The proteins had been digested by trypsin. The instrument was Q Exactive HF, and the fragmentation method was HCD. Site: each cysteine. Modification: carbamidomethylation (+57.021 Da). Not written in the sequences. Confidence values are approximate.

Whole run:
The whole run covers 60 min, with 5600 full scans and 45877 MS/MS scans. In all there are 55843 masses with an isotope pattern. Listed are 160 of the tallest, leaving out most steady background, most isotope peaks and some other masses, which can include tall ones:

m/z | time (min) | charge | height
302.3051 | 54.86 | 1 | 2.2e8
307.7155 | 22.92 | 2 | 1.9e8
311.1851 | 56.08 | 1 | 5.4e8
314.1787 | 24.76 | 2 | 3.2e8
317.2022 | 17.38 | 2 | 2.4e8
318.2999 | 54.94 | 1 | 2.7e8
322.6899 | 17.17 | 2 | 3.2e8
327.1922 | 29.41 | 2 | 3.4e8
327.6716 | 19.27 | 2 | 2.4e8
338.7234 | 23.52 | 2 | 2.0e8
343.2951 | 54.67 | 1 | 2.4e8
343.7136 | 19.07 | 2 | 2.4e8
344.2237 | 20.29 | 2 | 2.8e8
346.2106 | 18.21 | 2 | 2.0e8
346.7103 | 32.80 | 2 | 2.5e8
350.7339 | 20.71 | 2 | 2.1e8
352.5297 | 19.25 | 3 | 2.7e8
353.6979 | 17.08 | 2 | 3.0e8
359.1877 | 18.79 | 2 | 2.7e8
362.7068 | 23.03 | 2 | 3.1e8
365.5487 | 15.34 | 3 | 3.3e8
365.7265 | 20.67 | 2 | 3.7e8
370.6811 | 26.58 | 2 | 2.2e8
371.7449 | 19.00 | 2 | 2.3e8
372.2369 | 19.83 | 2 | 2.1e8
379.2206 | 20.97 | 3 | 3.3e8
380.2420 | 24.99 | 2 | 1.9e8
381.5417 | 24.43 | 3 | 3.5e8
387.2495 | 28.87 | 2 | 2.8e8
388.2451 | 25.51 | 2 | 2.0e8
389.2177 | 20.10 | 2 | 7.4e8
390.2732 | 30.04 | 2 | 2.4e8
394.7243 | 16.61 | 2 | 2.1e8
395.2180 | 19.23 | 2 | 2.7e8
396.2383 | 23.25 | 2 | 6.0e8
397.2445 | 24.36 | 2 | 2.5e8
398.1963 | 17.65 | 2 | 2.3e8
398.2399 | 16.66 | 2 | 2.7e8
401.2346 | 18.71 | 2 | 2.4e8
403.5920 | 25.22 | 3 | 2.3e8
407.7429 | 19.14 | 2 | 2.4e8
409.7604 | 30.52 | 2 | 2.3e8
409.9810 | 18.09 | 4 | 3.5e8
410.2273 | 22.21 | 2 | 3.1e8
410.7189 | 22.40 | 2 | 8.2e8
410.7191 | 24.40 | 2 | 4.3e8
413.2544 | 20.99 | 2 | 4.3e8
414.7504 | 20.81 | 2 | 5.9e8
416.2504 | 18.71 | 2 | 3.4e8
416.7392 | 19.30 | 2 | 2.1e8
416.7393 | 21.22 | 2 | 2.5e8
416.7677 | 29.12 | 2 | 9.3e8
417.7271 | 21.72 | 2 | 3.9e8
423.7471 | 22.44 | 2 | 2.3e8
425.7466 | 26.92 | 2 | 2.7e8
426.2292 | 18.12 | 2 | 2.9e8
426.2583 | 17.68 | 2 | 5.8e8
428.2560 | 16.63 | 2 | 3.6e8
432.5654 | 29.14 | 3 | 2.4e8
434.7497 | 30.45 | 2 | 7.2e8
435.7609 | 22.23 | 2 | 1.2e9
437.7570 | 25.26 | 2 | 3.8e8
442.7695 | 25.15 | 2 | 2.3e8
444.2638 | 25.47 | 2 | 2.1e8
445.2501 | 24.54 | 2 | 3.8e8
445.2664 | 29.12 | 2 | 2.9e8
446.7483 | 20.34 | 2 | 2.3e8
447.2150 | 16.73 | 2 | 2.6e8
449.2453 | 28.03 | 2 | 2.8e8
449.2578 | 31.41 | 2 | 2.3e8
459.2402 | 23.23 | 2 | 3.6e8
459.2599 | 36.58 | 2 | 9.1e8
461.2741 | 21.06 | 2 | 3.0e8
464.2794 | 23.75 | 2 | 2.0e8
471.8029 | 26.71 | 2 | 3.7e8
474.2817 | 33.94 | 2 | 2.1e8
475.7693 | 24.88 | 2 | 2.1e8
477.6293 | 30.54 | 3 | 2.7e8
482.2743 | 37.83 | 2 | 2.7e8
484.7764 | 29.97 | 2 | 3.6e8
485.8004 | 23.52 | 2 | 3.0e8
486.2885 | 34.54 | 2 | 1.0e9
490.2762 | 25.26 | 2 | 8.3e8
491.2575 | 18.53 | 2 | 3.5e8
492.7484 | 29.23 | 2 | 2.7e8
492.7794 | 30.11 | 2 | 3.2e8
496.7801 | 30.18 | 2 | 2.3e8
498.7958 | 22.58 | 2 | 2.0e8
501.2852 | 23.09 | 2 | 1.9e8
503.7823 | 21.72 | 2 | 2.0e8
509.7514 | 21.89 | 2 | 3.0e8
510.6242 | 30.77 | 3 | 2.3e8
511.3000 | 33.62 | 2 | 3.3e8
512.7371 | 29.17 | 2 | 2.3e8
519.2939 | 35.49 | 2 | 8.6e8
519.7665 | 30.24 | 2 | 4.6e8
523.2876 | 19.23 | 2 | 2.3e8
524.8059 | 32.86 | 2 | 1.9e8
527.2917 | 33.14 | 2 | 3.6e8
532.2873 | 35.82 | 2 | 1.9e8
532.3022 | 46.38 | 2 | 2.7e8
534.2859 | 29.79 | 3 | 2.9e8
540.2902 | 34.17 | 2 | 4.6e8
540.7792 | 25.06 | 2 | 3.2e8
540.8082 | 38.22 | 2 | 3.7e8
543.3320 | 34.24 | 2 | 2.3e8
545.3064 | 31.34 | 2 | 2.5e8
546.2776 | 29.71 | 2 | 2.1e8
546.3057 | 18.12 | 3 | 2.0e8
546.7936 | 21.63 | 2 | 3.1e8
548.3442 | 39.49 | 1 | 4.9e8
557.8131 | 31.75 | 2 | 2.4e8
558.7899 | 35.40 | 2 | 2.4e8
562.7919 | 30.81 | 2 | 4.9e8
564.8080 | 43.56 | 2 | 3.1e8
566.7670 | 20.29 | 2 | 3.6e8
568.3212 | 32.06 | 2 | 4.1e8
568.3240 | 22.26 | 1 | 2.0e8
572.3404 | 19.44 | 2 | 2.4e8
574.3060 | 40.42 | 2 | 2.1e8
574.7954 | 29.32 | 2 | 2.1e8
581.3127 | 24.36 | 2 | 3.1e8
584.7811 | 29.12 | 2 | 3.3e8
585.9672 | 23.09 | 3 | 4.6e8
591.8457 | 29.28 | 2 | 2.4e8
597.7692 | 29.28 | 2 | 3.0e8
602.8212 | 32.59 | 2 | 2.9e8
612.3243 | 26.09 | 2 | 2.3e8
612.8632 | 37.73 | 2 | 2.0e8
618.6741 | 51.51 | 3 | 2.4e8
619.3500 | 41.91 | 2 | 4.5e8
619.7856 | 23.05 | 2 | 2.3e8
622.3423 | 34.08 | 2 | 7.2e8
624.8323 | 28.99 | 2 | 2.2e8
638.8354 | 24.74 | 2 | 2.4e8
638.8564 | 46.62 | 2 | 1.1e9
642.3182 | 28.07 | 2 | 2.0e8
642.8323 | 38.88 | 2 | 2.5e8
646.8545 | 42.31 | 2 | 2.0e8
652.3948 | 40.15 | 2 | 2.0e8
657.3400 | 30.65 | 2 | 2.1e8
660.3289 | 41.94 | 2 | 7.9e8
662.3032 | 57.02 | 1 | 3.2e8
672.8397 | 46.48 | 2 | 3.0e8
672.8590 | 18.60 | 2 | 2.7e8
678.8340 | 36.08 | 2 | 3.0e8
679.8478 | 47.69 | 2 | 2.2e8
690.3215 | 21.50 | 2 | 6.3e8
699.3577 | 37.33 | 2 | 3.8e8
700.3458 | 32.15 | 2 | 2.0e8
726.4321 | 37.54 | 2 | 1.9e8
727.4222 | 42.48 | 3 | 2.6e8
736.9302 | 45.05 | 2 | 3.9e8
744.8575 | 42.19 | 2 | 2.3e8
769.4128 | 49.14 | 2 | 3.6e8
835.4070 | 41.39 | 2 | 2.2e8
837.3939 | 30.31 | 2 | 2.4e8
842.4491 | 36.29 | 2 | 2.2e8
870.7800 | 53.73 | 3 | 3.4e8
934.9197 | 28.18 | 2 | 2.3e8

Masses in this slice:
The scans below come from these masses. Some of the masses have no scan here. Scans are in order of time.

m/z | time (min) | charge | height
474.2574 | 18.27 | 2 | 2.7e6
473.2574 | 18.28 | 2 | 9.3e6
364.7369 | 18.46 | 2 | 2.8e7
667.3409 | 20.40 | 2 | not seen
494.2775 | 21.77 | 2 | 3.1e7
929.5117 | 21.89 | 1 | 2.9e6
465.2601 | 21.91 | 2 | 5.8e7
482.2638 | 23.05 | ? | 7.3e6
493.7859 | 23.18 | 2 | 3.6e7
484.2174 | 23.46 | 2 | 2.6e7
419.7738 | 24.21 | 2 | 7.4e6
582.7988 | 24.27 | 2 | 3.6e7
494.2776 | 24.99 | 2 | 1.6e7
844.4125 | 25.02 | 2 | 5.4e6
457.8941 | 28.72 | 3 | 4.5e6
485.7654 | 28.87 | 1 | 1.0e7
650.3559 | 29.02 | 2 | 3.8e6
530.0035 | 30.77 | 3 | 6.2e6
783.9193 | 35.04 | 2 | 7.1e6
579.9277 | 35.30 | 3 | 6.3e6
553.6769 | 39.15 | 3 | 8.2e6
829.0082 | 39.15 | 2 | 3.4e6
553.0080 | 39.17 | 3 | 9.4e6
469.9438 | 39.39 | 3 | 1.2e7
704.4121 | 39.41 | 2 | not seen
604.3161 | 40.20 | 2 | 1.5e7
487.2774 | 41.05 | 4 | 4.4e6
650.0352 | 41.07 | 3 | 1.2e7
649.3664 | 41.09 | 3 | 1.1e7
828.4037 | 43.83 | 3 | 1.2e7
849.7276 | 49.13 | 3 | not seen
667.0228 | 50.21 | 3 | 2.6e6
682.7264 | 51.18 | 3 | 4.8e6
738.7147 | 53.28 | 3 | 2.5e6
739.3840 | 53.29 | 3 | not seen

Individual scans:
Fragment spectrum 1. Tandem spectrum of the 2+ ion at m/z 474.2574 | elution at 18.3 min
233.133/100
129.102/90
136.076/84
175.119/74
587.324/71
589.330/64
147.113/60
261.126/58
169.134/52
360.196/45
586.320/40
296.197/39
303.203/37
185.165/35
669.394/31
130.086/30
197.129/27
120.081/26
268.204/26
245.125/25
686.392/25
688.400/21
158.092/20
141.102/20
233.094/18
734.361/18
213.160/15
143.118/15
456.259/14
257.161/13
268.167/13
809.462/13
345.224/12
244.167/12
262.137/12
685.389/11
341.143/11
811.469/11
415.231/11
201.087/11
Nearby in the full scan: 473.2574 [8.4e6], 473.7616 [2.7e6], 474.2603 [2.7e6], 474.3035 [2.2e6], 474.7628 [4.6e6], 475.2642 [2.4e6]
Proposed sequence: M[Oxidation]LVPADGVK via the M+2 peak
Reliability: fairly high
Peak assignments:
m/z 129.102: y1-H2O
m/z 130.086: y1-NH3
m/z 147.113: y1
m/z 197.129: b2-CH4SO
m/z 233.133: a2
m/z 261.126: b2
m/z 268.167: internal-VPA
m/z 296.197: b3-CH4SO
m/z 303.203: y3
m/z 360.196: b3
m/z 586.320: y6
m/z 587.324: y6+i
m/z 685.389: y7
m/z 686.392: y7+i

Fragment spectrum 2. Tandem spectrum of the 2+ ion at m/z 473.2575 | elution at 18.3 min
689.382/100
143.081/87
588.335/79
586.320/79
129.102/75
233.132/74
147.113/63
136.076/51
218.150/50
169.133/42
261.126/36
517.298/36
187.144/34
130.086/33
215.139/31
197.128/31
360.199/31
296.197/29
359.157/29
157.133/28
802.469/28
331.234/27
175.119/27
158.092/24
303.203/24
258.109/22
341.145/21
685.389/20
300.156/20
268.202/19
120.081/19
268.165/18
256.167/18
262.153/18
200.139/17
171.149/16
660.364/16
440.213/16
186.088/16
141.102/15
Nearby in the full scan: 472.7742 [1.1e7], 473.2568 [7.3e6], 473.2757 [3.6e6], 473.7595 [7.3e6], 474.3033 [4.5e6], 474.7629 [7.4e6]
Proposed sequence: M[Oxidation]LVPADGVK
Reliability: high
Peak assignments:
m/z 129.102: y1-H2O
m/z 130.086: y1-NH3
m/z 147.113: y1
m/z 197.128: b2-CH4SO
m/z 233.132: a2
m/z 261.126: b2
m/z 268.165: internal-VPA
m/z 296.197: b3-CH4SO
m/z 303.203: y3
m/z 341.145: internal-PADG
m/z 360.199: b3
m/z 440.213: internal-PADGV
m/z 586.320: y6
m/z 685.389: y7

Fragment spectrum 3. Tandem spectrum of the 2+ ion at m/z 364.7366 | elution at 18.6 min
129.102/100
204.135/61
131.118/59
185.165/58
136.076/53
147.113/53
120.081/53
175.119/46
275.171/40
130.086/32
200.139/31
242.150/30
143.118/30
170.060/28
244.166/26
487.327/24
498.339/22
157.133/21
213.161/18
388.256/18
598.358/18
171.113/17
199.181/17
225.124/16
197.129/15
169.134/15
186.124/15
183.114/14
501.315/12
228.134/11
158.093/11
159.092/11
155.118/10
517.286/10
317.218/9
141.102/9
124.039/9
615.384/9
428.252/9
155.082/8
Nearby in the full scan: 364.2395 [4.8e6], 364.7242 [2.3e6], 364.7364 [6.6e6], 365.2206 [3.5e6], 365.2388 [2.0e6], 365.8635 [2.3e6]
Proposed sequence: LQVLAGK
Reliability: high
Peak assignments:
m/z 129.102: y1-H2O
m/z 130.086: y1-NH3
m/z 147.113: y1
m/z 186.124: y2-H2O
m/z 204.135: y2
m/z 225.124: b2-NH3
m/z 242.150: b2
m/z 244.166: y5^2
m/z 275.171: y3
m/z 388.256: y4
m/z 487.327: y5
m/z 598.358: y6-NH3
m/z 615.384: y6

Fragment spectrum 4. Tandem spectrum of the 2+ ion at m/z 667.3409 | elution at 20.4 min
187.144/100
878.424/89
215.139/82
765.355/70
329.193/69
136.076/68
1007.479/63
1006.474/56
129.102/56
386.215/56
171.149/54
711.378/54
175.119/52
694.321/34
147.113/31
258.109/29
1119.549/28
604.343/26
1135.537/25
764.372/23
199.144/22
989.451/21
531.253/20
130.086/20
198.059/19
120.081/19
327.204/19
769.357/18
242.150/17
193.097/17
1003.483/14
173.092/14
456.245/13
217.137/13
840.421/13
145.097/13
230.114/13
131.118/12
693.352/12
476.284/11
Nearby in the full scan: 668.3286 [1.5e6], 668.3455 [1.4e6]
Proposed sequence: VVQEIAYSDGPR
Reliability: high
Peak assignments:
m/z 136.076: immonium Y
m/z 171.149: a2
m/z 175.119: y1
m/z 199.144: b2
m/z 230.114: internal-QE-CO
m/z 258.109: internal-QE
m/z 327.204: b3
m/z 329.193: y3
m/z 456.245: b4
m/z 531.253: y5
m/z 694.321: y6
m/z 765.355: y7
m/z 1007.479: y9
m/z 1135.537: y10

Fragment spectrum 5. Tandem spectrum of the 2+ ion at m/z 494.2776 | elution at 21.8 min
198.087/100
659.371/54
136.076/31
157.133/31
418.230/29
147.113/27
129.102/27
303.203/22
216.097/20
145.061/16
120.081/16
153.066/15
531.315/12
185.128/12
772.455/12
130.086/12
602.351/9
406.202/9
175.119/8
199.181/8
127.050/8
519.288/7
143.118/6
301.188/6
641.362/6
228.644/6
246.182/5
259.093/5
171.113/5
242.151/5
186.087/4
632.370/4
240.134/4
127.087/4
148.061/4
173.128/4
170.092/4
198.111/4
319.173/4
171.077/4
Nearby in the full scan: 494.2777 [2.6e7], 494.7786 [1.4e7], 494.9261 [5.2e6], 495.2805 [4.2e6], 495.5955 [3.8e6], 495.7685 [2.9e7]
Proposed sequence: GSALGALN[Deamidated]GVK
Reliability: high
Peak assignments:
m/z 127.050: b2-H2O
m/z 129.102: y1-H2O
m/z 130.086: y1-NH3
m/z 143.118: internal-LG-CO
m/z 145.061: b2
m/z 147.113: y1
m/z 157.133: internal-AL-CO
m/z 171.113: internal-LG
m/z 185.128: internal-AL
m/z 198.087: b3-H2O
m/z 216.097: b3
m/z 242.151: internal-ALG
m/z 246.182: y2
m/z 303.203: y3
m/z 418.230: y4
m/z 531.315: y5
m/z 602.351: y6
m/z 659.371: y7
m/z 772.455: y8

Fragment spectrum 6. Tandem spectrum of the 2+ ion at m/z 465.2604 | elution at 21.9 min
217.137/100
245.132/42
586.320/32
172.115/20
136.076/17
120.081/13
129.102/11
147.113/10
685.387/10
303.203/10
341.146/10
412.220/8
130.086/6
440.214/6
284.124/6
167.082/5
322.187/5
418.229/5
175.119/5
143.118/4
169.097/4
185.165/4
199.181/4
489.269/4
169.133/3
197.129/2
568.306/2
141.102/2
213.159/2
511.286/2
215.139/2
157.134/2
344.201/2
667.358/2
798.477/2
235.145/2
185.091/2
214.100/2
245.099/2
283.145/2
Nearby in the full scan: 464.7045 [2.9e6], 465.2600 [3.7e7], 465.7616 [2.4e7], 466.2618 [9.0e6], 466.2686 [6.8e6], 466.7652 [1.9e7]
Relative to scan 2, the neutral mass is about 15.99 Da lighter. Recurring here: that scan's y1, y3, y6 and y7. Moved by the same mass: that scan's b2 to 245.132, b3 to 344.201.
Proposed sequence: MLVPADGVK
Reliability: high
Peak assignments:
m/z 129.102: y1-H2O
m/z 130.086: y1-NH3
m/z 141.102: internal-PA-CO
m/z 147.113: y1
m/z 169.097: internal-PA
m/z 169.133: internal-VP-CO
m/z 185.165: internal-LV-CO
m/z 197.129: internal-VP
m/z 213.159: internal-LV
m/z 217.137: a2
m/z 245.132: b2
m/z 284.124: internal-PAD
m/z 303.203: y3
m/z 341.146: internal-PADG
m/z 344.201: b3
m/z 418.229: y4
m/z 440.214: internal-PADGV
m/z 489.269: y5
m/z 568.306: y6-H2O
m/z 586.320: y6
m/z 685.387: y7
m/z 798.477: y8

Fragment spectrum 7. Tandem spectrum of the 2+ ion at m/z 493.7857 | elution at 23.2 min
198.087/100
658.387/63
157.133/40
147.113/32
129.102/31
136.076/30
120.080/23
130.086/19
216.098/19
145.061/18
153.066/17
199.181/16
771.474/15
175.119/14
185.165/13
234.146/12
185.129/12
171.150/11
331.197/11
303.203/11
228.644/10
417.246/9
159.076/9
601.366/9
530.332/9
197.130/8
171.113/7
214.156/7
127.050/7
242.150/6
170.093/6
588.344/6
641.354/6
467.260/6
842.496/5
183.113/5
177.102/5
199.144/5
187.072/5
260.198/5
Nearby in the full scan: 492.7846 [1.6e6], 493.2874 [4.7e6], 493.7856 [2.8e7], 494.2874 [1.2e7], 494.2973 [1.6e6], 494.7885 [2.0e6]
Compared with scan 5, this peptide measures about 0.98 Da lighter. Shared peaks include that scan's b2, b3, y1 and y3. Shifted by that mass: scan 5's y4 to 417.246, y5 to 530.332, y6 to 601.366, y7 to 658.387, y8 to 771.474.
Proposed sequence: GSALGALNGVK
Reliability: high
Peak assignments:
m/z 127.050: b2-H2O
m/z 129.102: y1-H2O
m/z 130.086: y1-NH3
m/z 145.061: b2
m/z 147.113: y1
m/z 157.133: internal-AL-CO
m/z 159.076: internal-SA
m/z 171.113: internal-LG
m/z 185.129: internal-AL
m/z 198.087: b3-H2O
m/z 216.098: b3
m/z 242.150: internal-ALG
m/z 303.203: y3
m/z 417.246: y4
m/z 530.332: y5
m/z 601.366: y6
m/z 641.354: y7-NH3
m/z 658.387: y7
m/z 771.474: y8

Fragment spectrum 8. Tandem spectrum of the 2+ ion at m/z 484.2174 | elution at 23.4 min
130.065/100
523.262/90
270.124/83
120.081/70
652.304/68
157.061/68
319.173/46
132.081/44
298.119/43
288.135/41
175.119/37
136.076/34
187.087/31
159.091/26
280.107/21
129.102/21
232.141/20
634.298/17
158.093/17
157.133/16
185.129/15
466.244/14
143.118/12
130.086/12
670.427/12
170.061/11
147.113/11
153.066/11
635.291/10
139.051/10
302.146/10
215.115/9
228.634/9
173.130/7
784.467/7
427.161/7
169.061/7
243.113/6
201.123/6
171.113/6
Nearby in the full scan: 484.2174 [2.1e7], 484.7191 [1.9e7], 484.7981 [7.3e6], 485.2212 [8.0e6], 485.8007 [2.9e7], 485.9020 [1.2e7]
Proposed sequence: EWEGFSGR
Reliability: high
Peak assignments:
m/z 120.081: immonium F
m/z 158.093: y1-NH3
m/z 159.091: immonium W
m/z 175.119: y1
m/z 215.115: y2-NH3
m/z 232.141: y2
m/z 288.135: a2
m/z 298.119: b2-H2O
m/z 302.146: y3-NH3
m/z 319.173: y3
m/z 427.161: b3-H2O
m/z 466.244: y4
m/z 523.262: y5
m/z 634.298: y6-H2O
m/z 652.304: y6

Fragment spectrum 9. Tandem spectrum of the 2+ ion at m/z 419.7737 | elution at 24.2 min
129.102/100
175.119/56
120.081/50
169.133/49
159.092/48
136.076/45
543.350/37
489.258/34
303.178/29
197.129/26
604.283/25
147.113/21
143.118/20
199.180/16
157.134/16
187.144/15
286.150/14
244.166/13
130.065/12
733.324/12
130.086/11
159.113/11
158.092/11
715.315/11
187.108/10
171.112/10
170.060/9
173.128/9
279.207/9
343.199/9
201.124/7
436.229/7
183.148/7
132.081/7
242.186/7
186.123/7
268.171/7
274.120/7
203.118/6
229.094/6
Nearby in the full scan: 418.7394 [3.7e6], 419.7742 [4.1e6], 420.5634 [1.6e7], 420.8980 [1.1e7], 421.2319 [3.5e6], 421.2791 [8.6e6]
Proposed sequence: VPVPLSVK
Reliability: low
Peak assignments:
m/z 129.102: y1-H2O
m/z 130.086: y1-NH3
m/z 147.113: y1
m/z 169.133: a2
m/z 197.129: b2
m/z 543.350: y5

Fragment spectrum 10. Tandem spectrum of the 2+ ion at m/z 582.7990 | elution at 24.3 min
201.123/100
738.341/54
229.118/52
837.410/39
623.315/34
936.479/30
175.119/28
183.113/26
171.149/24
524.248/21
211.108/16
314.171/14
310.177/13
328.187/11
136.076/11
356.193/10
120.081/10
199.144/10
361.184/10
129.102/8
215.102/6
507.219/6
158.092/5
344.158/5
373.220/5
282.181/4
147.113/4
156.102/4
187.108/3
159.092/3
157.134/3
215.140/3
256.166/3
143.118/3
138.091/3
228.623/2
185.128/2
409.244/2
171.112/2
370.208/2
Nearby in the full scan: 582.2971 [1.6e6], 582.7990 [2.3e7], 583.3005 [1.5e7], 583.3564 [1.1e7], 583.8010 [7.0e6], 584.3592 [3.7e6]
Proposed sequence: EVVVDVYGER
Reliability: high
Peak assignments:
m/z 136.076: immonium Y
m/z 158.092: y1-NH3
m/z 171.149: internal-VV-CO
m/z 175.119: y1
m/z 187.108: internal-VD-CO
m/z 199.144: internal-VV
m/z 201.123: a2
m/z 211.108: b2-H2O
m/z 215.102: internal-VD
m/z 229.118: b2
m/z 310.177: b3-H2O
m/z 314.171: internal-VVD
m/z 328.187: b3
m/z 344.158: y3-NH3
m/z 361.184: y3
m/z 409.244: b4-H2O
m/z 507.219: y4-NH3
m/z 524.248: y4
m/z 623.315: y5
m/z 738.341: y6
m/z 837.410: y7
m/z 936.479: y8

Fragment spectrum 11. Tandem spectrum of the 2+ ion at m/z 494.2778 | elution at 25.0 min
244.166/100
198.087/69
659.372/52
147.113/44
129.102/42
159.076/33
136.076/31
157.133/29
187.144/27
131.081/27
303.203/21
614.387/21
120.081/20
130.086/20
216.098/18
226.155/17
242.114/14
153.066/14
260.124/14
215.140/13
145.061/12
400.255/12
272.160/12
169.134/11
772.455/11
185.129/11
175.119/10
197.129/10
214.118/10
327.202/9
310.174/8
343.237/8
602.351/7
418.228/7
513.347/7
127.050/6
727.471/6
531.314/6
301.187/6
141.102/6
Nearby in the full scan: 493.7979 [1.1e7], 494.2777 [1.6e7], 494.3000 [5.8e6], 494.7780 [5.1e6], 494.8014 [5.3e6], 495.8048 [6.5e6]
Same precursor as scan 5, but 3 min later. Recurring here: scan 5's b3, y1, y3, y4, y5, y6, y7 and y8.
Proposed sequence: GSALGALN[Deamidated]GVK
Reliability: high
Peak assignments:
m/z 127.050: b2-H2O
m/z 129.102: y1-H2O
m/z 130.086: y1-NH3
m/z 145.061: b2
m/z 147.113: y1
m/z 198.087: b3-H2O
m/z 216.098: b3
m/z 272.160: internal-SAL
m/z 303.203: y3
m/z 418.228: y4
m/z 531.314: y5
m/z 602.351: y6
m/z 659.372: y7
m/z 772.455: y8

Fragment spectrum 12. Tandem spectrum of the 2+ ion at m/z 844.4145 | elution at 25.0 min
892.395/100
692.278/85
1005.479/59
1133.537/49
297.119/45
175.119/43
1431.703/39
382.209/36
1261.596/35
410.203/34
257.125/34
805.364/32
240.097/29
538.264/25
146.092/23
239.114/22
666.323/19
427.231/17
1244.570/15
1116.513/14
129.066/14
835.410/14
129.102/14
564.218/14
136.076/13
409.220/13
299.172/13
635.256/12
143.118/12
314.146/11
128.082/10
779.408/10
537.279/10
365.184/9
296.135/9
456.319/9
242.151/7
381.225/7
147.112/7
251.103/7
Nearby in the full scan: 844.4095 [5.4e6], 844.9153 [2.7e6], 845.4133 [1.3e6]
Proposed sequence: QQGLQQLSIGANCDR
Reliability: high
Peak assignments:
m/z 129.066: internal-GA
m/z 175.119: y1
m/z 239.114: b2-H2O
m/z 240.097: b2-NH3
m/z 242.151: internal-LQ
m/z 257.125: b2
m/z 296.135: b3-H2O
m/z 297.119: b3-NH3
m/z 299.172: internal-QGL
m/z 314.146: b3
m/z 409.220: b4-H2O
m/z 410.203: b4-NH3
m/z 427.231: b4
m/z 537.279: b5-H2O
m/z 538.264: b5-NH3
m/z 564.218: y4
m/z 635.256: y5
m/z 666.323: b6-NH3
m/z 692.278: y6
m/z 779.408: b7-NH3
m/z 805.364: y7
m/z 835.410: prec-H2O^2
m/z 892.395: y8
m/z 1005.479: y9
m/z 1116.513: y10-NH3
m/z 1133.537: y10
m/z 1244.570: y11-NH3
m/z 1261.596: y11
m/z 1431.703: y13

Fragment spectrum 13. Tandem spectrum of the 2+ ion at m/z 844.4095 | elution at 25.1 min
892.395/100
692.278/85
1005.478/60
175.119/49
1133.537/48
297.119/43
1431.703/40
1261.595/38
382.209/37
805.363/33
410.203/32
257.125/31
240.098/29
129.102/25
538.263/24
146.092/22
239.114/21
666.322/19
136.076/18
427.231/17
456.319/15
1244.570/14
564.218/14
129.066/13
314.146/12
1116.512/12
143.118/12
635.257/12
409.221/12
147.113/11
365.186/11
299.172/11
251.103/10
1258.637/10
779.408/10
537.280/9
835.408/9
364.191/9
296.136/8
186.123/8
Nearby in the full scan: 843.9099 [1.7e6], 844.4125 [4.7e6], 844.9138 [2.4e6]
The same precursor as scan 12 and at about the same time. Shared peaks include scan 12's y5, y6, y7, y8, y9, y10, y11 and y13.
Proposed sequence: QQGLQQLSIGANCDR
Reliability: high
Peak assignments:
m/z 129.066: internal-GA
m/z 175.119: y1
m/z 239.114: b2-H2O
m/z 240.098: b2-NH3
m/z 257.125: b2
m/z 296.136: b3-H2O
m/z 297.119: b3-NH3
m/z 299.172: internal-QGL
m/z 314.146: b3
m/z 409.221: b4-H2O
m/z 410.203: b4-NH3
m/z 427.231: b4
m/z 537.280: b5-H2O
m/z 538.263: b5-NH3
m/z 564.218: y4
m/z 635.257: y5
m/z 666.322: b6-NH3
m/z 692.278: y6
m/z 779.408: b7-NH3
m/z 805.363: y7
m/z 835.408: prec-H2O^2
m/z 892.395: y8
m/z 1005.478: y9
m/z 1116.512: y10-NH3
m/z 1133.537: y10
m/z 1244.570: y11-NH3
m/z 1261.595: y11
m/z 1431.703: y13

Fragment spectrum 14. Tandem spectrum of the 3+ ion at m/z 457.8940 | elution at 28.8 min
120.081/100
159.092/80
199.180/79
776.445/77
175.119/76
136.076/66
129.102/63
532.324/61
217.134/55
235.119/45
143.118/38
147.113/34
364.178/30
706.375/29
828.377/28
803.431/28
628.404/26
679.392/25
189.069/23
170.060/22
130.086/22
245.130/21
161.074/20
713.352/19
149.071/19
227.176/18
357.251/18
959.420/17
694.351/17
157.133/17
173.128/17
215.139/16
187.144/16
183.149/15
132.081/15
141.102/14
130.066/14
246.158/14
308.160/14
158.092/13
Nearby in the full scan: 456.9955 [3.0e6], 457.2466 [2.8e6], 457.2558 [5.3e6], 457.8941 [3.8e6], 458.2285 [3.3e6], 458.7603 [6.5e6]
Proposed sequence: IIWMDCGIHAR
Reliability: high
Peak assignments:
m/z 158.092: y1-NH3
m/z 159.092: immonium W
m/z 175.119: y1
m/z 199.180: a2
m/z 227.176: b2
m/z 246.158: y2
m/z 713.352: y6
m/z 828.377: y7
m/z 959.420: y8

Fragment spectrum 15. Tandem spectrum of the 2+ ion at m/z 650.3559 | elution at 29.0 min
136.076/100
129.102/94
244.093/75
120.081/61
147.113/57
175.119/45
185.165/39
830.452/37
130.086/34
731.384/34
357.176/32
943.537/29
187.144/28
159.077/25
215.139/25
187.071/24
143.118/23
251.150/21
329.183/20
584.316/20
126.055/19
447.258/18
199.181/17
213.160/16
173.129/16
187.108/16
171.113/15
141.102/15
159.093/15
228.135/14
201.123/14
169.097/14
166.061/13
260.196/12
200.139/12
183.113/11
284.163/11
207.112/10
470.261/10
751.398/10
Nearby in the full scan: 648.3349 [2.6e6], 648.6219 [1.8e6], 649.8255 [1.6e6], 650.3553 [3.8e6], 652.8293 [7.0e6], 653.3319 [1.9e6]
Proposed sequence: DAGLLVFHAGTAK
Reliability: high
Peak assignments:
m/z 120.081: immonium F
m/z 129.102: y1-H2O
m/z 130.086: y1-NH3
m/z 143.118: internal-GL-CO
m/z 147.113: y1
m/z 159.077: a2
m/z 171.113: internal-GL
m/z 185.165: internal-LV-CO
m/z 187.071: b2
m/z 200.139: y2-H2O
m/z 201.123: y2-NH3
m/z 213.160: internal-LV
m/z 244.093: b3
m/z 329.183: a4
m/z 357.176: b4
m/z 447.258: y5
m/z 470.261: b5
m/z 584.316: y6
m/z 731.384: y7
m/z 830.452: y8
m/z 943.537: y9

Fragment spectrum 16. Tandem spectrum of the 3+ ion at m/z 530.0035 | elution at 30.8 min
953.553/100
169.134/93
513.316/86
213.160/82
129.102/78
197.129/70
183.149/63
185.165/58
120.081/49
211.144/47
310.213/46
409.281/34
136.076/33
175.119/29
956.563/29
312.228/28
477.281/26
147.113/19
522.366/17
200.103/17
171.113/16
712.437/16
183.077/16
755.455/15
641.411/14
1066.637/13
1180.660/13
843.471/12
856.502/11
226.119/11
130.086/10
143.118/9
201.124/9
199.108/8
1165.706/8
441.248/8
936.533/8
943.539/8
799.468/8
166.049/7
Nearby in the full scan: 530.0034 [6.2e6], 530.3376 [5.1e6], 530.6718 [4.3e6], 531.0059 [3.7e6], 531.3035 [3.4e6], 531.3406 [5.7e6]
Proposed sequence: LPVIVIPTNKPIQR
Reliability: high
Peak assignments:
m/z 175.119: y1
m/z 183.149: a2
m/z 211.144: b2
m/z 310.213: b3
m/z 312.228: internal-VIV
m/z 409.281: internal-PVIV
m/z 441.248: internal-PTNK
m/z 477.281: y8^2
m/z 513.316: y4
m/z 522.366: b5
m/z 641.411: y5
m/z 755.455: y6
m/z 856.502: y7
m/z 936.533: y8-NH3
m/z 953.553: y8
m/z 1066.637: y9
m/z 1165.706: y10

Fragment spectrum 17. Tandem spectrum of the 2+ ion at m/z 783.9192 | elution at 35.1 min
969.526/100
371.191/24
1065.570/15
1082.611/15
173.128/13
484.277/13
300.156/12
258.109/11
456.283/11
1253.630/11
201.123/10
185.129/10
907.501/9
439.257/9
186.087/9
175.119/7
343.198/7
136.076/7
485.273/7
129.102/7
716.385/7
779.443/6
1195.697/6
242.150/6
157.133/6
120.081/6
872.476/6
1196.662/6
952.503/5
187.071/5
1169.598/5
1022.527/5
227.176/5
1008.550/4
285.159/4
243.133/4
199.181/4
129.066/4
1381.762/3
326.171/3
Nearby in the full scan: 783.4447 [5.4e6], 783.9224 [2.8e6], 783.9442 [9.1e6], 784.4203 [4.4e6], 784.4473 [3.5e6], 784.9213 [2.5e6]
Proposed sequence: SIIGMGTGAGAYVLTR
Reliability: fairly high
Peak assignments:
m/z 136.076: immonium Y
m/z 173.128: a2
m/z 175.119: y1
m/z 186.087: internal-GAG
m/z 201.123: b2
m/z 779.443: y7
m/z 907.501: y9
m/z 1008.550: y10
m/z 1065.570: y11
m/z 1253.630: y13
Probable second peptide in the scan: IAGELLPGVFHVSAR, charge 2, m/z 783.44; its peaks: b2 185.129, b3 242.150, b4 371.191, b5 484.277, y6 716.385, y8 872.476, y9 969.526, y10 1082.611, y11 1195.697, y13 1381.762

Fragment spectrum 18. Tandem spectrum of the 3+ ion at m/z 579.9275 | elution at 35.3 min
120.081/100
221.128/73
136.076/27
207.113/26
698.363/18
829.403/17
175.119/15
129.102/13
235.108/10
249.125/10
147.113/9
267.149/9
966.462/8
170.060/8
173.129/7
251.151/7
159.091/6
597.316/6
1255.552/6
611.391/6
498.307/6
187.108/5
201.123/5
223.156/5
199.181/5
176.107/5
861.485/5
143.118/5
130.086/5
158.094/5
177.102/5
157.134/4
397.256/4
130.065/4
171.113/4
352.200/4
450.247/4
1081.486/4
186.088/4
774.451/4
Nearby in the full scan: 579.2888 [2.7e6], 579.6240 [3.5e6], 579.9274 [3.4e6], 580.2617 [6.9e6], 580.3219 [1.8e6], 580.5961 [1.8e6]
Proposed sequence: TFSFSSDHMTFFQR
Reliability: high
Peak assignments:
m/z 120.081: immonium F
m/z 158.094: y1-NH3
m/z 175.119: y1
m/z 207.113: internal-FS-CO
m/z 221.128: a2
m/z 235.108: internal-FS
m/z 249.125: b2
m/z 450.247: y3
m/z 597.316: y4
m/z 698.363: y5
m/z 829.403: y6
m/z 966.462: y7
m/z 1081.486: y8
m/z 1255.552: y10

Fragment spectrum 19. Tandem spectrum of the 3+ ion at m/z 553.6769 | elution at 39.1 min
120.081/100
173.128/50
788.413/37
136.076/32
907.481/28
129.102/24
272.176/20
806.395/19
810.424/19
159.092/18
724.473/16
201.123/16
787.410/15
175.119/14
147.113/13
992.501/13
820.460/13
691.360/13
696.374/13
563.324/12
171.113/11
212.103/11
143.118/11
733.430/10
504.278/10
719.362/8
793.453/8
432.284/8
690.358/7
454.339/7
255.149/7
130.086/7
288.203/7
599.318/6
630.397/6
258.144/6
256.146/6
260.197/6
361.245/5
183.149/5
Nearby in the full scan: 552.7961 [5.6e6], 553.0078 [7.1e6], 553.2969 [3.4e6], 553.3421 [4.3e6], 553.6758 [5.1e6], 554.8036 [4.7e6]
Proposed sequence: KIIVVGGGLSGLMATIK via the M+2 peak
Reliability: high
Peak assignments:
m/z 129.102: y1-H2O
m/z 130.086: y1-NH3
m/z 147.113: y1
m/z 260.197: y2
m/z 361.245: y3
m/z 432.284: y4
m/z 454.339: b4
m/z 563.324: y5
m/z 724.473: b8
m/z 733.430: y7
m/z 820.460: y8

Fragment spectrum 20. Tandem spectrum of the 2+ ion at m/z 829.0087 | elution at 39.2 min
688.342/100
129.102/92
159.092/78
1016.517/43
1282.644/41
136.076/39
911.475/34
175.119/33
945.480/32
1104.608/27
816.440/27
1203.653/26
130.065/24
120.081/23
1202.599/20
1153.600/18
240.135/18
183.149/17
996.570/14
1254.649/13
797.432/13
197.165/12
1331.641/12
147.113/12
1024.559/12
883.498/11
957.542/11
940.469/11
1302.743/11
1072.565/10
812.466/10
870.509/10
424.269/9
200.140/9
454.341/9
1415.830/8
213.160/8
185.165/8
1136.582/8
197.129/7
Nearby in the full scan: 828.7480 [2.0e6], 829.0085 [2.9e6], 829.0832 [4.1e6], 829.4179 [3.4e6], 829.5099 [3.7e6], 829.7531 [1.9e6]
Proposed sequence: KIIVVGGGLSGLMATIK
Reliability: fairly high
Peak assignments:
m/z 129.102: y1-H2O
m/z 147.113: y1
m/z 454.341: b4
m/z 1104.608: y12
m/z 1302.743: y14
m/z 1415.830: y15

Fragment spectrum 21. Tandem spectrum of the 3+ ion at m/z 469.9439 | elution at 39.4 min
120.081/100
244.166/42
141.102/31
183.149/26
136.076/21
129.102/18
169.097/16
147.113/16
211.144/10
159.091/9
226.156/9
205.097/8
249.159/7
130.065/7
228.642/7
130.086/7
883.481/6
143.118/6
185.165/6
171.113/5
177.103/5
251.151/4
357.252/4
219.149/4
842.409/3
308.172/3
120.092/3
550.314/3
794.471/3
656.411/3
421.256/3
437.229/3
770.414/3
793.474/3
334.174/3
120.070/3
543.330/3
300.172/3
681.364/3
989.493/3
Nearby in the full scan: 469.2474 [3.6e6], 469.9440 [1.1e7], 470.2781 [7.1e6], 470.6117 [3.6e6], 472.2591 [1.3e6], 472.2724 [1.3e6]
Proposed sequence: APLYGLHLWLPK
Reliability: high
Peak assignments:
m/z 129.102: y1-H2O
m/z 130.086: y1-NH3
m/z 136.076: immonium Y
m/z 141.102: a2
m/z 147.113: y1
m/z 159.091: immonium W
m/z 169.097: b2
m/z 226.156: y2-H2O
m/z 244.166: y2
m/z 308.172: internal-GLH
m/z 334.174: internal-LYG
m/z 357.252: y3
m/z 421.256: internal-GLHL
m/z 437.229: internal-HLW
m/z 543.330: y4
m/z 550.314: internal-LHLW
m/z 656.411: y5
m/z 793.474: y6

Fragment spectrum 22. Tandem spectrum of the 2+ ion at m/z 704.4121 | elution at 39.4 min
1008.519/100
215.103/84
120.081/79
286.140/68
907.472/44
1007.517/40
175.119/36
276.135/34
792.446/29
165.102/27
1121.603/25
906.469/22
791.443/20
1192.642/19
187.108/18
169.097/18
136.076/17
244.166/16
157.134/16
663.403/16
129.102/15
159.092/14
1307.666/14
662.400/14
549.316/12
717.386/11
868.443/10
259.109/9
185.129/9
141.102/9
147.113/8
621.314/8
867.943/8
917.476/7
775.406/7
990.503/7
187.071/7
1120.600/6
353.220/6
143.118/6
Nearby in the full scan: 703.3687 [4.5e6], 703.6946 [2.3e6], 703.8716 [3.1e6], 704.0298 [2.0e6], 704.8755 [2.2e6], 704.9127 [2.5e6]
Same neutral mass as scan 21, at another charge and at about the same time. The peaks in common include that scan's b2, y1 and y2.
Proposed sequence: APLYGLHLWLPK
Reliability: low
Peak assignments:
m/z 129.102: y1-H2O
m/z 136.076: immonium Y
m/z 141.102: a2
m/z 147.113: y1
m/z 159.092: immonium W
m/z 169.097: b2
m/z 244.166: y2

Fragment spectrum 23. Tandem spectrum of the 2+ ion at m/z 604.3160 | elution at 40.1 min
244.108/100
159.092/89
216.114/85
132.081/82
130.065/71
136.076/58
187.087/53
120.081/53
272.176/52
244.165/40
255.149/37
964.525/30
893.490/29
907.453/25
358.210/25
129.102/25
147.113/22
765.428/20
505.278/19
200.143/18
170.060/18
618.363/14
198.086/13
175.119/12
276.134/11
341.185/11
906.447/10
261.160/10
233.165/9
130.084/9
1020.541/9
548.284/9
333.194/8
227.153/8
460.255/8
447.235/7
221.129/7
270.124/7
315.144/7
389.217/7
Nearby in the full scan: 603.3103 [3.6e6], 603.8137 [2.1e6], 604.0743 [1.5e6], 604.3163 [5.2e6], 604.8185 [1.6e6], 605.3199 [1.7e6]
Proposed sequence: GWAGAFLFNPK
Reliability: high
Peak assignments:
m/z 120.081: immonium F
m/z 129.102: y1-H2O
m/z 130.084: y1-NH3
m/z 147.113: y1
m/z 159.092: immonium W
m/z 216.114: a2
m/z 233.165: internal-FL-CO
m/z 244.108: b2
m/z 244.165: y2
m/z 261.160: internal-FL
m/z 276.134: internal-GAF
m/z 315.144: b3
m/z 341.185: y3-NH3
m/z 358.210: y3
m/z 389.217: internal-GAFL
m/z 505.278: y4
m/z 618.363: y5
m/z 765.428: y6
m/z 893.490: y8
m/z 964.525: y9

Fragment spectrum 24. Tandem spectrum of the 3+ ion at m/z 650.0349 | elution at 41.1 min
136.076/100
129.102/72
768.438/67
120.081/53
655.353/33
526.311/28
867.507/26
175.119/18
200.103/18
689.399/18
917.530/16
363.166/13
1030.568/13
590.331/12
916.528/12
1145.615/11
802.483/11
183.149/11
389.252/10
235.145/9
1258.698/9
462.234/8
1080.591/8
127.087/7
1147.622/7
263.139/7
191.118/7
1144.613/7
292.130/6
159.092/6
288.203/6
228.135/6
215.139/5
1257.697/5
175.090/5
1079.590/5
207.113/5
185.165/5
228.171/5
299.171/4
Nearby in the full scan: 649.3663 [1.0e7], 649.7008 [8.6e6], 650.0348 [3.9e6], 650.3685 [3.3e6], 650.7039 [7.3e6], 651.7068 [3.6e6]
Proposed sequence: KVAQYVLNYVLEHTLR via the M+2 peak
Reliability: high
Peak assignments:
m/z 136.076: immonium Y
m/z 175.119: y1
m/z 200.103: internal-AQ
m/z 215.139: internal-TL
m/z 228.135: internal-LN
m/z 228.171: b2
m/z 235.145: internal-YV-CO
m/z 263.139: internal-YV
m/z 288.203: y2
m/z 292.130: internal-QY
m/z 299.171: internal-VAQ
m/z 363.166: internal-AQY
m/z 389.252: y3
m/z 462.234: internal-VAQY
m/z 526.311: y4
m/z 590.331: b5
m/z 655.353: y5
m/z 689.399: b6
m/z 768.438: y6
m/z 802.483: b7
m/z 867.507: y7
m/z 916.528: b8
m/z 917.530: b8+i
m/z 1030.568: y8
m/z 1079.590: b9
m/z 1080.591: b9+i
m/z 1144.613: y9
m/z 1145.615: y9+i
m/z 1257.697: y10
m/z 1258.698: y10+i

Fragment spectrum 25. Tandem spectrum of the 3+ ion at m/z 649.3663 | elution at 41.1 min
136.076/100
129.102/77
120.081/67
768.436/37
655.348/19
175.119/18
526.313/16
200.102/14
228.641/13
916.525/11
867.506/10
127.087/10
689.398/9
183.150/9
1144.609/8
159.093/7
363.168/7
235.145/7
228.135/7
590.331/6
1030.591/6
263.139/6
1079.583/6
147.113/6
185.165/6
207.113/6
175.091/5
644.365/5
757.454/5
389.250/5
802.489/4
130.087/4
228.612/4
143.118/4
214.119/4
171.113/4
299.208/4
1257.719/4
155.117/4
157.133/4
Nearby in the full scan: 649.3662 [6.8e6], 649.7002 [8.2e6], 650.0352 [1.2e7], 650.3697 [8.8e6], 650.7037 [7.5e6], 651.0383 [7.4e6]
Proposed sequence: KVAQYVLNYVLEHTLR
Reliability: high
Peak assignments:
m/z 136.076: immonium Y
m/z 143.118: internal-VA-CO
m/z 171.113: internal-VA
m/z 175.119: y1
m/z 200.102: internal-AQ
m/z 228.135: internal-LN
m/z 235.145: internal-YV-CO
m/z 263.139: internal-YV
m/z 299.208: b3
m/z 363.168: internal-AQY
m/z 389.250: y3
m/z 526.313: y4
m/z 590.331: b5
m/z 655.348: y5
m/z 689.398: b6
m/z 768.436: y6
m/z 802.489: b7
m/z 867.506: y7
m/z 916.525: b8
m/z 1079.583: b9
m/z 1144.609: y9

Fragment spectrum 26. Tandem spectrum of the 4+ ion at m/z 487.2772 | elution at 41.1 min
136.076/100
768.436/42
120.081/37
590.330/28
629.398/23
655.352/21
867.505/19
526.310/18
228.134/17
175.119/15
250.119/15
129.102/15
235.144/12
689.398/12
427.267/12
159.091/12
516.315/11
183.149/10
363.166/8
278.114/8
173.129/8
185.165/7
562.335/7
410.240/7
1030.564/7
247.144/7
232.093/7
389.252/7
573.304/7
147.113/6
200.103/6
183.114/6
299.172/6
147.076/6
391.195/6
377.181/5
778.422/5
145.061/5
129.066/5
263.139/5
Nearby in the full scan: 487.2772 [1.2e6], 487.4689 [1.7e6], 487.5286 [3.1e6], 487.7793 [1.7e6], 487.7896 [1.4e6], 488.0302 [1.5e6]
The same neutral mass as scan 25, in a different charge state and at about the same time. The peaks in common include that scan's b5, b6, y1, y3, y4, y5, y6 and y7.
Proposed sequence: KVAQYVLNYVLEHTLR
Reliability: high
Peak assignments:
m/z 136.076: immonium Y
m/z 175.119: y1
m/z 200.103: internal-AQ
m/z 228.134: internal-LN
m/z 235.144: internal-YV-CO
m/z 250.119: internal-NY-CO
m/z 263.139: internal-YV
m/z 278.114: internal-NY
m/z 299.172: internal-VAQ
m/z 363.166: internal-AQY
m/z 377.181: internal-NYV
m/z 389.252: y3
m/z 391.195: internal-QYV
m/z 410.240: b4-NH3
m/z 427.267: b4
m/z 526.310: y4
m/z 562.335: a5
m/z 573.304: b5-NH3
m/z 590.330: b5
m/z 655.352: y5
m/z 689.398: b6
m/z 768.436: y6
m/z 867.505: y7
m/z 1030.564: y8

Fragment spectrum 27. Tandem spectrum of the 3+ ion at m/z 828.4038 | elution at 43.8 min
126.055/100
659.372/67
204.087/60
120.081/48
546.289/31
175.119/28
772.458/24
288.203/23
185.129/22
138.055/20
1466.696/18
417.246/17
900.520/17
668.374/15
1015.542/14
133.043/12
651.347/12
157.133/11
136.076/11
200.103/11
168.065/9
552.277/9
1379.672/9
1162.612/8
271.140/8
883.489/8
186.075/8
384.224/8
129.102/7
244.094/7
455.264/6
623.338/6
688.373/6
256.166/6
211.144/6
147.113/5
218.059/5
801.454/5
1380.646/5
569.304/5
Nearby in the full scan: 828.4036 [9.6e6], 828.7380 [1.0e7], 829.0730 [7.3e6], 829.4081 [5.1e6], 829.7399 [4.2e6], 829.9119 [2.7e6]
Proposed sequence: no confident match

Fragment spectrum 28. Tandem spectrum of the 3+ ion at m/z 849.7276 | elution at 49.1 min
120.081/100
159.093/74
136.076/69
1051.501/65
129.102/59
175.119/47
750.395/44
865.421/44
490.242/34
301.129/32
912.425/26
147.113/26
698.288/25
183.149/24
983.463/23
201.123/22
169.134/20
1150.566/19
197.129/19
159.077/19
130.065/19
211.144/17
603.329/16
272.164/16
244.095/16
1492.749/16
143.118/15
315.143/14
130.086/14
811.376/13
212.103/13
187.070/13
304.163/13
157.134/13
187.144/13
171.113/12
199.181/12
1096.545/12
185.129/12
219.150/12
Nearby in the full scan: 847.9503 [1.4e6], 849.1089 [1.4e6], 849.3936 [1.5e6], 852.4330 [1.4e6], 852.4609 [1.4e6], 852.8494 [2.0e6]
Proposed sequence: SAIYCSAVATGGEEVWDFIWER via the M+1 peak
Reliability: fairly high
Peak assignments:
m/z 120.081: immonium F
m/z 136.076: immonium Y
m/z 143.118: internal-AV-CO
m/z 157.134: internal-AI-CO
m/z 159.077: b2
m/z 159.093: immonium W
m/z 171.113: internal-AV
m/z 175.119: y1
m/z 185.129: internal-AI
m/z 187.070: internal-GE
m/z 244.095: internal-GGE
m/z 272.164: b3
m/z 304.163: y2
m/z 490.242: y3
m/z 603.329: y4
m/z 750.395: y5
m/z 865.421: y6
m/z 1051.501: y7
m/z 1150.566: y8

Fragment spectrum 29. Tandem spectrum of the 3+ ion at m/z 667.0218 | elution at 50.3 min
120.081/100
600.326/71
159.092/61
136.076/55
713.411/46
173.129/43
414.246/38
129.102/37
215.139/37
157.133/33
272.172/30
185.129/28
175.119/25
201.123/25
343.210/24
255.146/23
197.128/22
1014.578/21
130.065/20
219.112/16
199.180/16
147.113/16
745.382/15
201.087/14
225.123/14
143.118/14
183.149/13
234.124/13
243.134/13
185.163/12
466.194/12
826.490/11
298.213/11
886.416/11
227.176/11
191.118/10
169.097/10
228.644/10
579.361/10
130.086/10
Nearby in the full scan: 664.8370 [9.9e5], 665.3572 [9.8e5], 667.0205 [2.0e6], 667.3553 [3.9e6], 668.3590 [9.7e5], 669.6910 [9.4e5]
Proposed sequence: ELDSGLAEAVSTLIWAAPR
Reliability: high
Peak assignments:
m/z 157.133: internal-LA-CO
m/z 159.092: immonium W
m/z 169.097: internal-AP
m/z 175.119: y1
m/z 185.129: internal-LA
m/z 199.180: internal-LI-CO
m/z 201.087: internal-AE
m/z 215.139: a2
m/z 225.123: b2-H2O
m/z 227.176: internal-LI
m/z 243.134: b2
m/z 255.146: y2-NH3
m/z 272.172: y2
m/z 343.210: y3
m/z 414.246: y4
m/z 600.326: y5
m/z 713.411: y6
m/z 826.490: y7
m/z 886.416: b9
m/z 1014.578: y9

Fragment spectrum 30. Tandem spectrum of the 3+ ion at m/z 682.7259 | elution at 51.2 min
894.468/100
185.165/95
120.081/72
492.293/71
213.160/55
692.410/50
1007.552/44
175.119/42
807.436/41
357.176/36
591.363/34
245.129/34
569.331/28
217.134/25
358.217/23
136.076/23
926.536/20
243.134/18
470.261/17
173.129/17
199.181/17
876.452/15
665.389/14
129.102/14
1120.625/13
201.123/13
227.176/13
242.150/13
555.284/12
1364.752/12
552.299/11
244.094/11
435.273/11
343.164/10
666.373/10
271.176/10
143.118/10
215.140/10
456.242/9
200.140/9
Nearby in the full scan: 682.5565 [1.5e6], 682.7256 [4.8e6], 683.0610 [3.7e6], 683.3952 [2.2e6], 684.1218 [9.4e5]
Proposed sequence: VIIENLPFLLSDTVGFIR
Reliability: high
Peak assignments:
m/z 120.081: immonium F
m/z 173.129: internal-LS-CO
m/z 175.119: y1
m/z 185.165: a2
m/z 199.181: internal-II-CO
m/z 201.123: internal-LS
m/z 213.160: b2
m/z 215.140: internal-IE-CO
m/z 217.134: internal-PF-CO
m/z 227.176: internal-II
m/z 243.134: internal-IE
m/z 244.094: internal-EN
m/z 245.129: internal-PF
m/z 271.176: y2-NH3
m/z 357.176: internal-IEN
m/z 435.273: y3
m/z 470.261: internal-IIEN
m/z 492.293: y4
m/z 552.299: b5-NH3
m/z 569.331: b5
m/z 591.363: y5
m/z 665.389: b6-NH3
m/z 692.410: y6
m/z 807.436: y7
m/z 876.452: y8-H2O
m/z 894.468: y8
m/z 926.536: b8
m/z 1007.552: y9
m/z 1364.752: y12

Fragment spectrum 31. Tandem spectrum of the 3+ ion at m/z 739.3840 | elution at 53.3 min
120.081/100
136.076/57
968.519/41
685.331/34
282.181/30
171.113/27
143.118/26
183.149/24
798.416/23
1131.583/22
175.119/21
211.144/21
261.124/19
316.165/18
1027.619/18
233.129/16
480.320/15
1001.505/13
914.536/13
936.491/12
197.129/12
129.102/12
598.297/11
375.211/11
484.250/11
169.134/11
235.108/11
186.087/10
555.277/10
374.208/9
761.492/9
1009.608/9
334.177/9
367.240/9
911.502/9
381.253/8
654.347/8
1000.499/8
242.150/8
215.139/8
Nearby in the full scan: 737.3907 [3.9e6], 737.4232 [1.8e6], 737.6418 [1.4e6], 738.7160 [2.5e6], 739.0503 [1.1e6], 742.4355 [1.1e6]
Proposed sequence: GIEFSELLDEIEAIVYSGTK via the M+3 peak
Reliability: low
Peak assignments:
m/z 120.081: immonium F
m/z 129.102: y1-H2O
m/z 136.076: immonium Y
m/z 143.118: a2
m/z 171.113: b2
m/z 374.208: y4-H2O
m/z 375.211: y7-H2O^2
m/z 484.250: y9^2
m/z 555.277: y5
m/z 654.347: y6

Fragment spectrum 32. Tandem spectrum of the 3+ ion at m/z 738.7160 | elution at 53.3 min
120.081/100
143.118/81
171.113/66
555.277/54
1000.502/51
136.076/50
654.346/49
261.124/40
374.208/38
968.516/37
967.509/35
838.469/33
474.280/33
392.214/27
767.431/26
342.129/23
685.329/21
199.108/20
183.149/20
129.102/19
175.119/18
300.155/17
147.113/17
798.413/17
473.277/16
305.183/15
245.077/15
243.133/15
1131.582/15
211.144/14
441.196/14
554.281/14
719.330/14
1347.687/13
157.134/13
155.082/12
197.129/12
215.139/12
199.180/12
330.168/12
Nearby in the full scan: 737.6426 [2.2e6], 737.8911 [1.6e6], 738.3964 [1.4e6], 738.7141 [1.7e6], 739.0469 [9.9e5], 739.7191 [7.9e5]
Proposed sequence: GIEFSELLDEIEAIVYSGTK via the M+1 peak
Reliability: high
Peak assignments:
m/z 120.081: immonium F
m/z 129.102: y1-H2O
m/z 136.076: immonium Y
m/z 143.118: a2
m/z 147.113: y1
m/z 171.113: b2
m/z 215.139: internal-IE-CO
m/z 243.133: internal-IE
m/z 245.077: internal-DE
m/z 300.155: b3
m/z 305.183: y3
m/z 330.168: internal-SEL
m/z 392.214: y4
m/z 555.277: y5
m/z 654.346: y6
m/z 767.431: y7
m/z 838.469: y8
m/z 967.509: y9
m/z 968.516: y9+i

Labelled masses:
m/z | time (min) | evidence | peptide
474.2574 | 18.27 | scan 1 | M[Oxidation]LVPADGVK via the M+2 peak
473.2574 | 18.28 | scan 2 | M[Oxidation]LVPADGVK
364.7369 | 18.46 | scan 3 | LQVLAGK
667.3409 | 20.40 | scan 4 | VVQEIAYSDGPR
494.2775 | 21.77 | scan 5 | GSALGALN[Deamidated]GVK
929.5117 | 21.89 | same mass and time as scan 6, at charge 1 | MLVPADGVK
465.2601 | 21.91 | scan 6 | MLVPADGVK
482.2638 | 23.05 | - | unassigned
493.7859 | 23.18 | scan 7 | GSALGALNGVK
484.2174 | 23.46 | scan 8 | EWEGFSGR
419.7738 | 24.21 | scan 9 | VPVPLSVK (uncertain)
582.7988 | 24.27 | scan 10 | EVVVDVYGER
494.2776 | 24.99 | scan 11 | GSALGALN[Deamidated]GVK
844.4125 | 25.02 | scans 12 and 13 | QQGLQQLSIGANCDR
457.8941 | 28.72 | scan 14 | IIWMDCGIHAR
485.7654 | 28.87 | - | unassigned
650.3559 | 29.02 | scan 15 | DAGLLVFHAGTAK
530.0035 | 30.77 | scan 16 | LPVIVIPTNKPIQR
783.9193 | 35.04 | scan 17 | SIIGMGTGAGAYVLTR
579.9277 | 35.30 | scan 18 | TFSFSSDHMTFFQR
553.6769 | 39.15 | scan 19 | KIIVVGGGLSGLMATIK via the M+2 peak
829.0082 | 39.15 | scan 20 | KIIVVGGGLSGLMATIK
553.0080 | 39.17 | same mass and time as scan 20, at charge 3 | KIIVVGGGLSGLMATIK
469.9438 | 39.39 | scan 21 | APLYGLHLWLPK
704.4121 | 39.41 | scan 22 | APLYGLHLWLPK (uncertain)
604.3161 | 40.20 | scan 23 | GWAGAFLFNPK
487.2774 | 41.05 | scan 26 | KVAQYVLNYVLEHTLR
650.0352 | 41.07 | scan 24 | KVAQYVLNYVLEHTLR via the M+2 peak
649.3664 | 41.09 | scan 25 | KVAQYVLNYVLEHTLR
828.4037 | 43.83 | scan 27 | unassigned
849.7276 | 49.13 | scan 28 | SAIYCSAVATGGEEVWDFIWER via the M+1 peak
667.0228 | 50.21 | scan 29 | ELDSGLAEAVSTLIWAAPR
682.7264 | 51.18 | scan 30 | VIIENLPFLLSDTVGFIR
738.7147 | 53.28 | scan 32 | GIEFSELLDEIEAIVYSGTK via the M+1 peak
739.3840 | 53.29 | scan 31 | GIEFSELLDEIEAIVYSGTK via the M+3 peak (uncertain)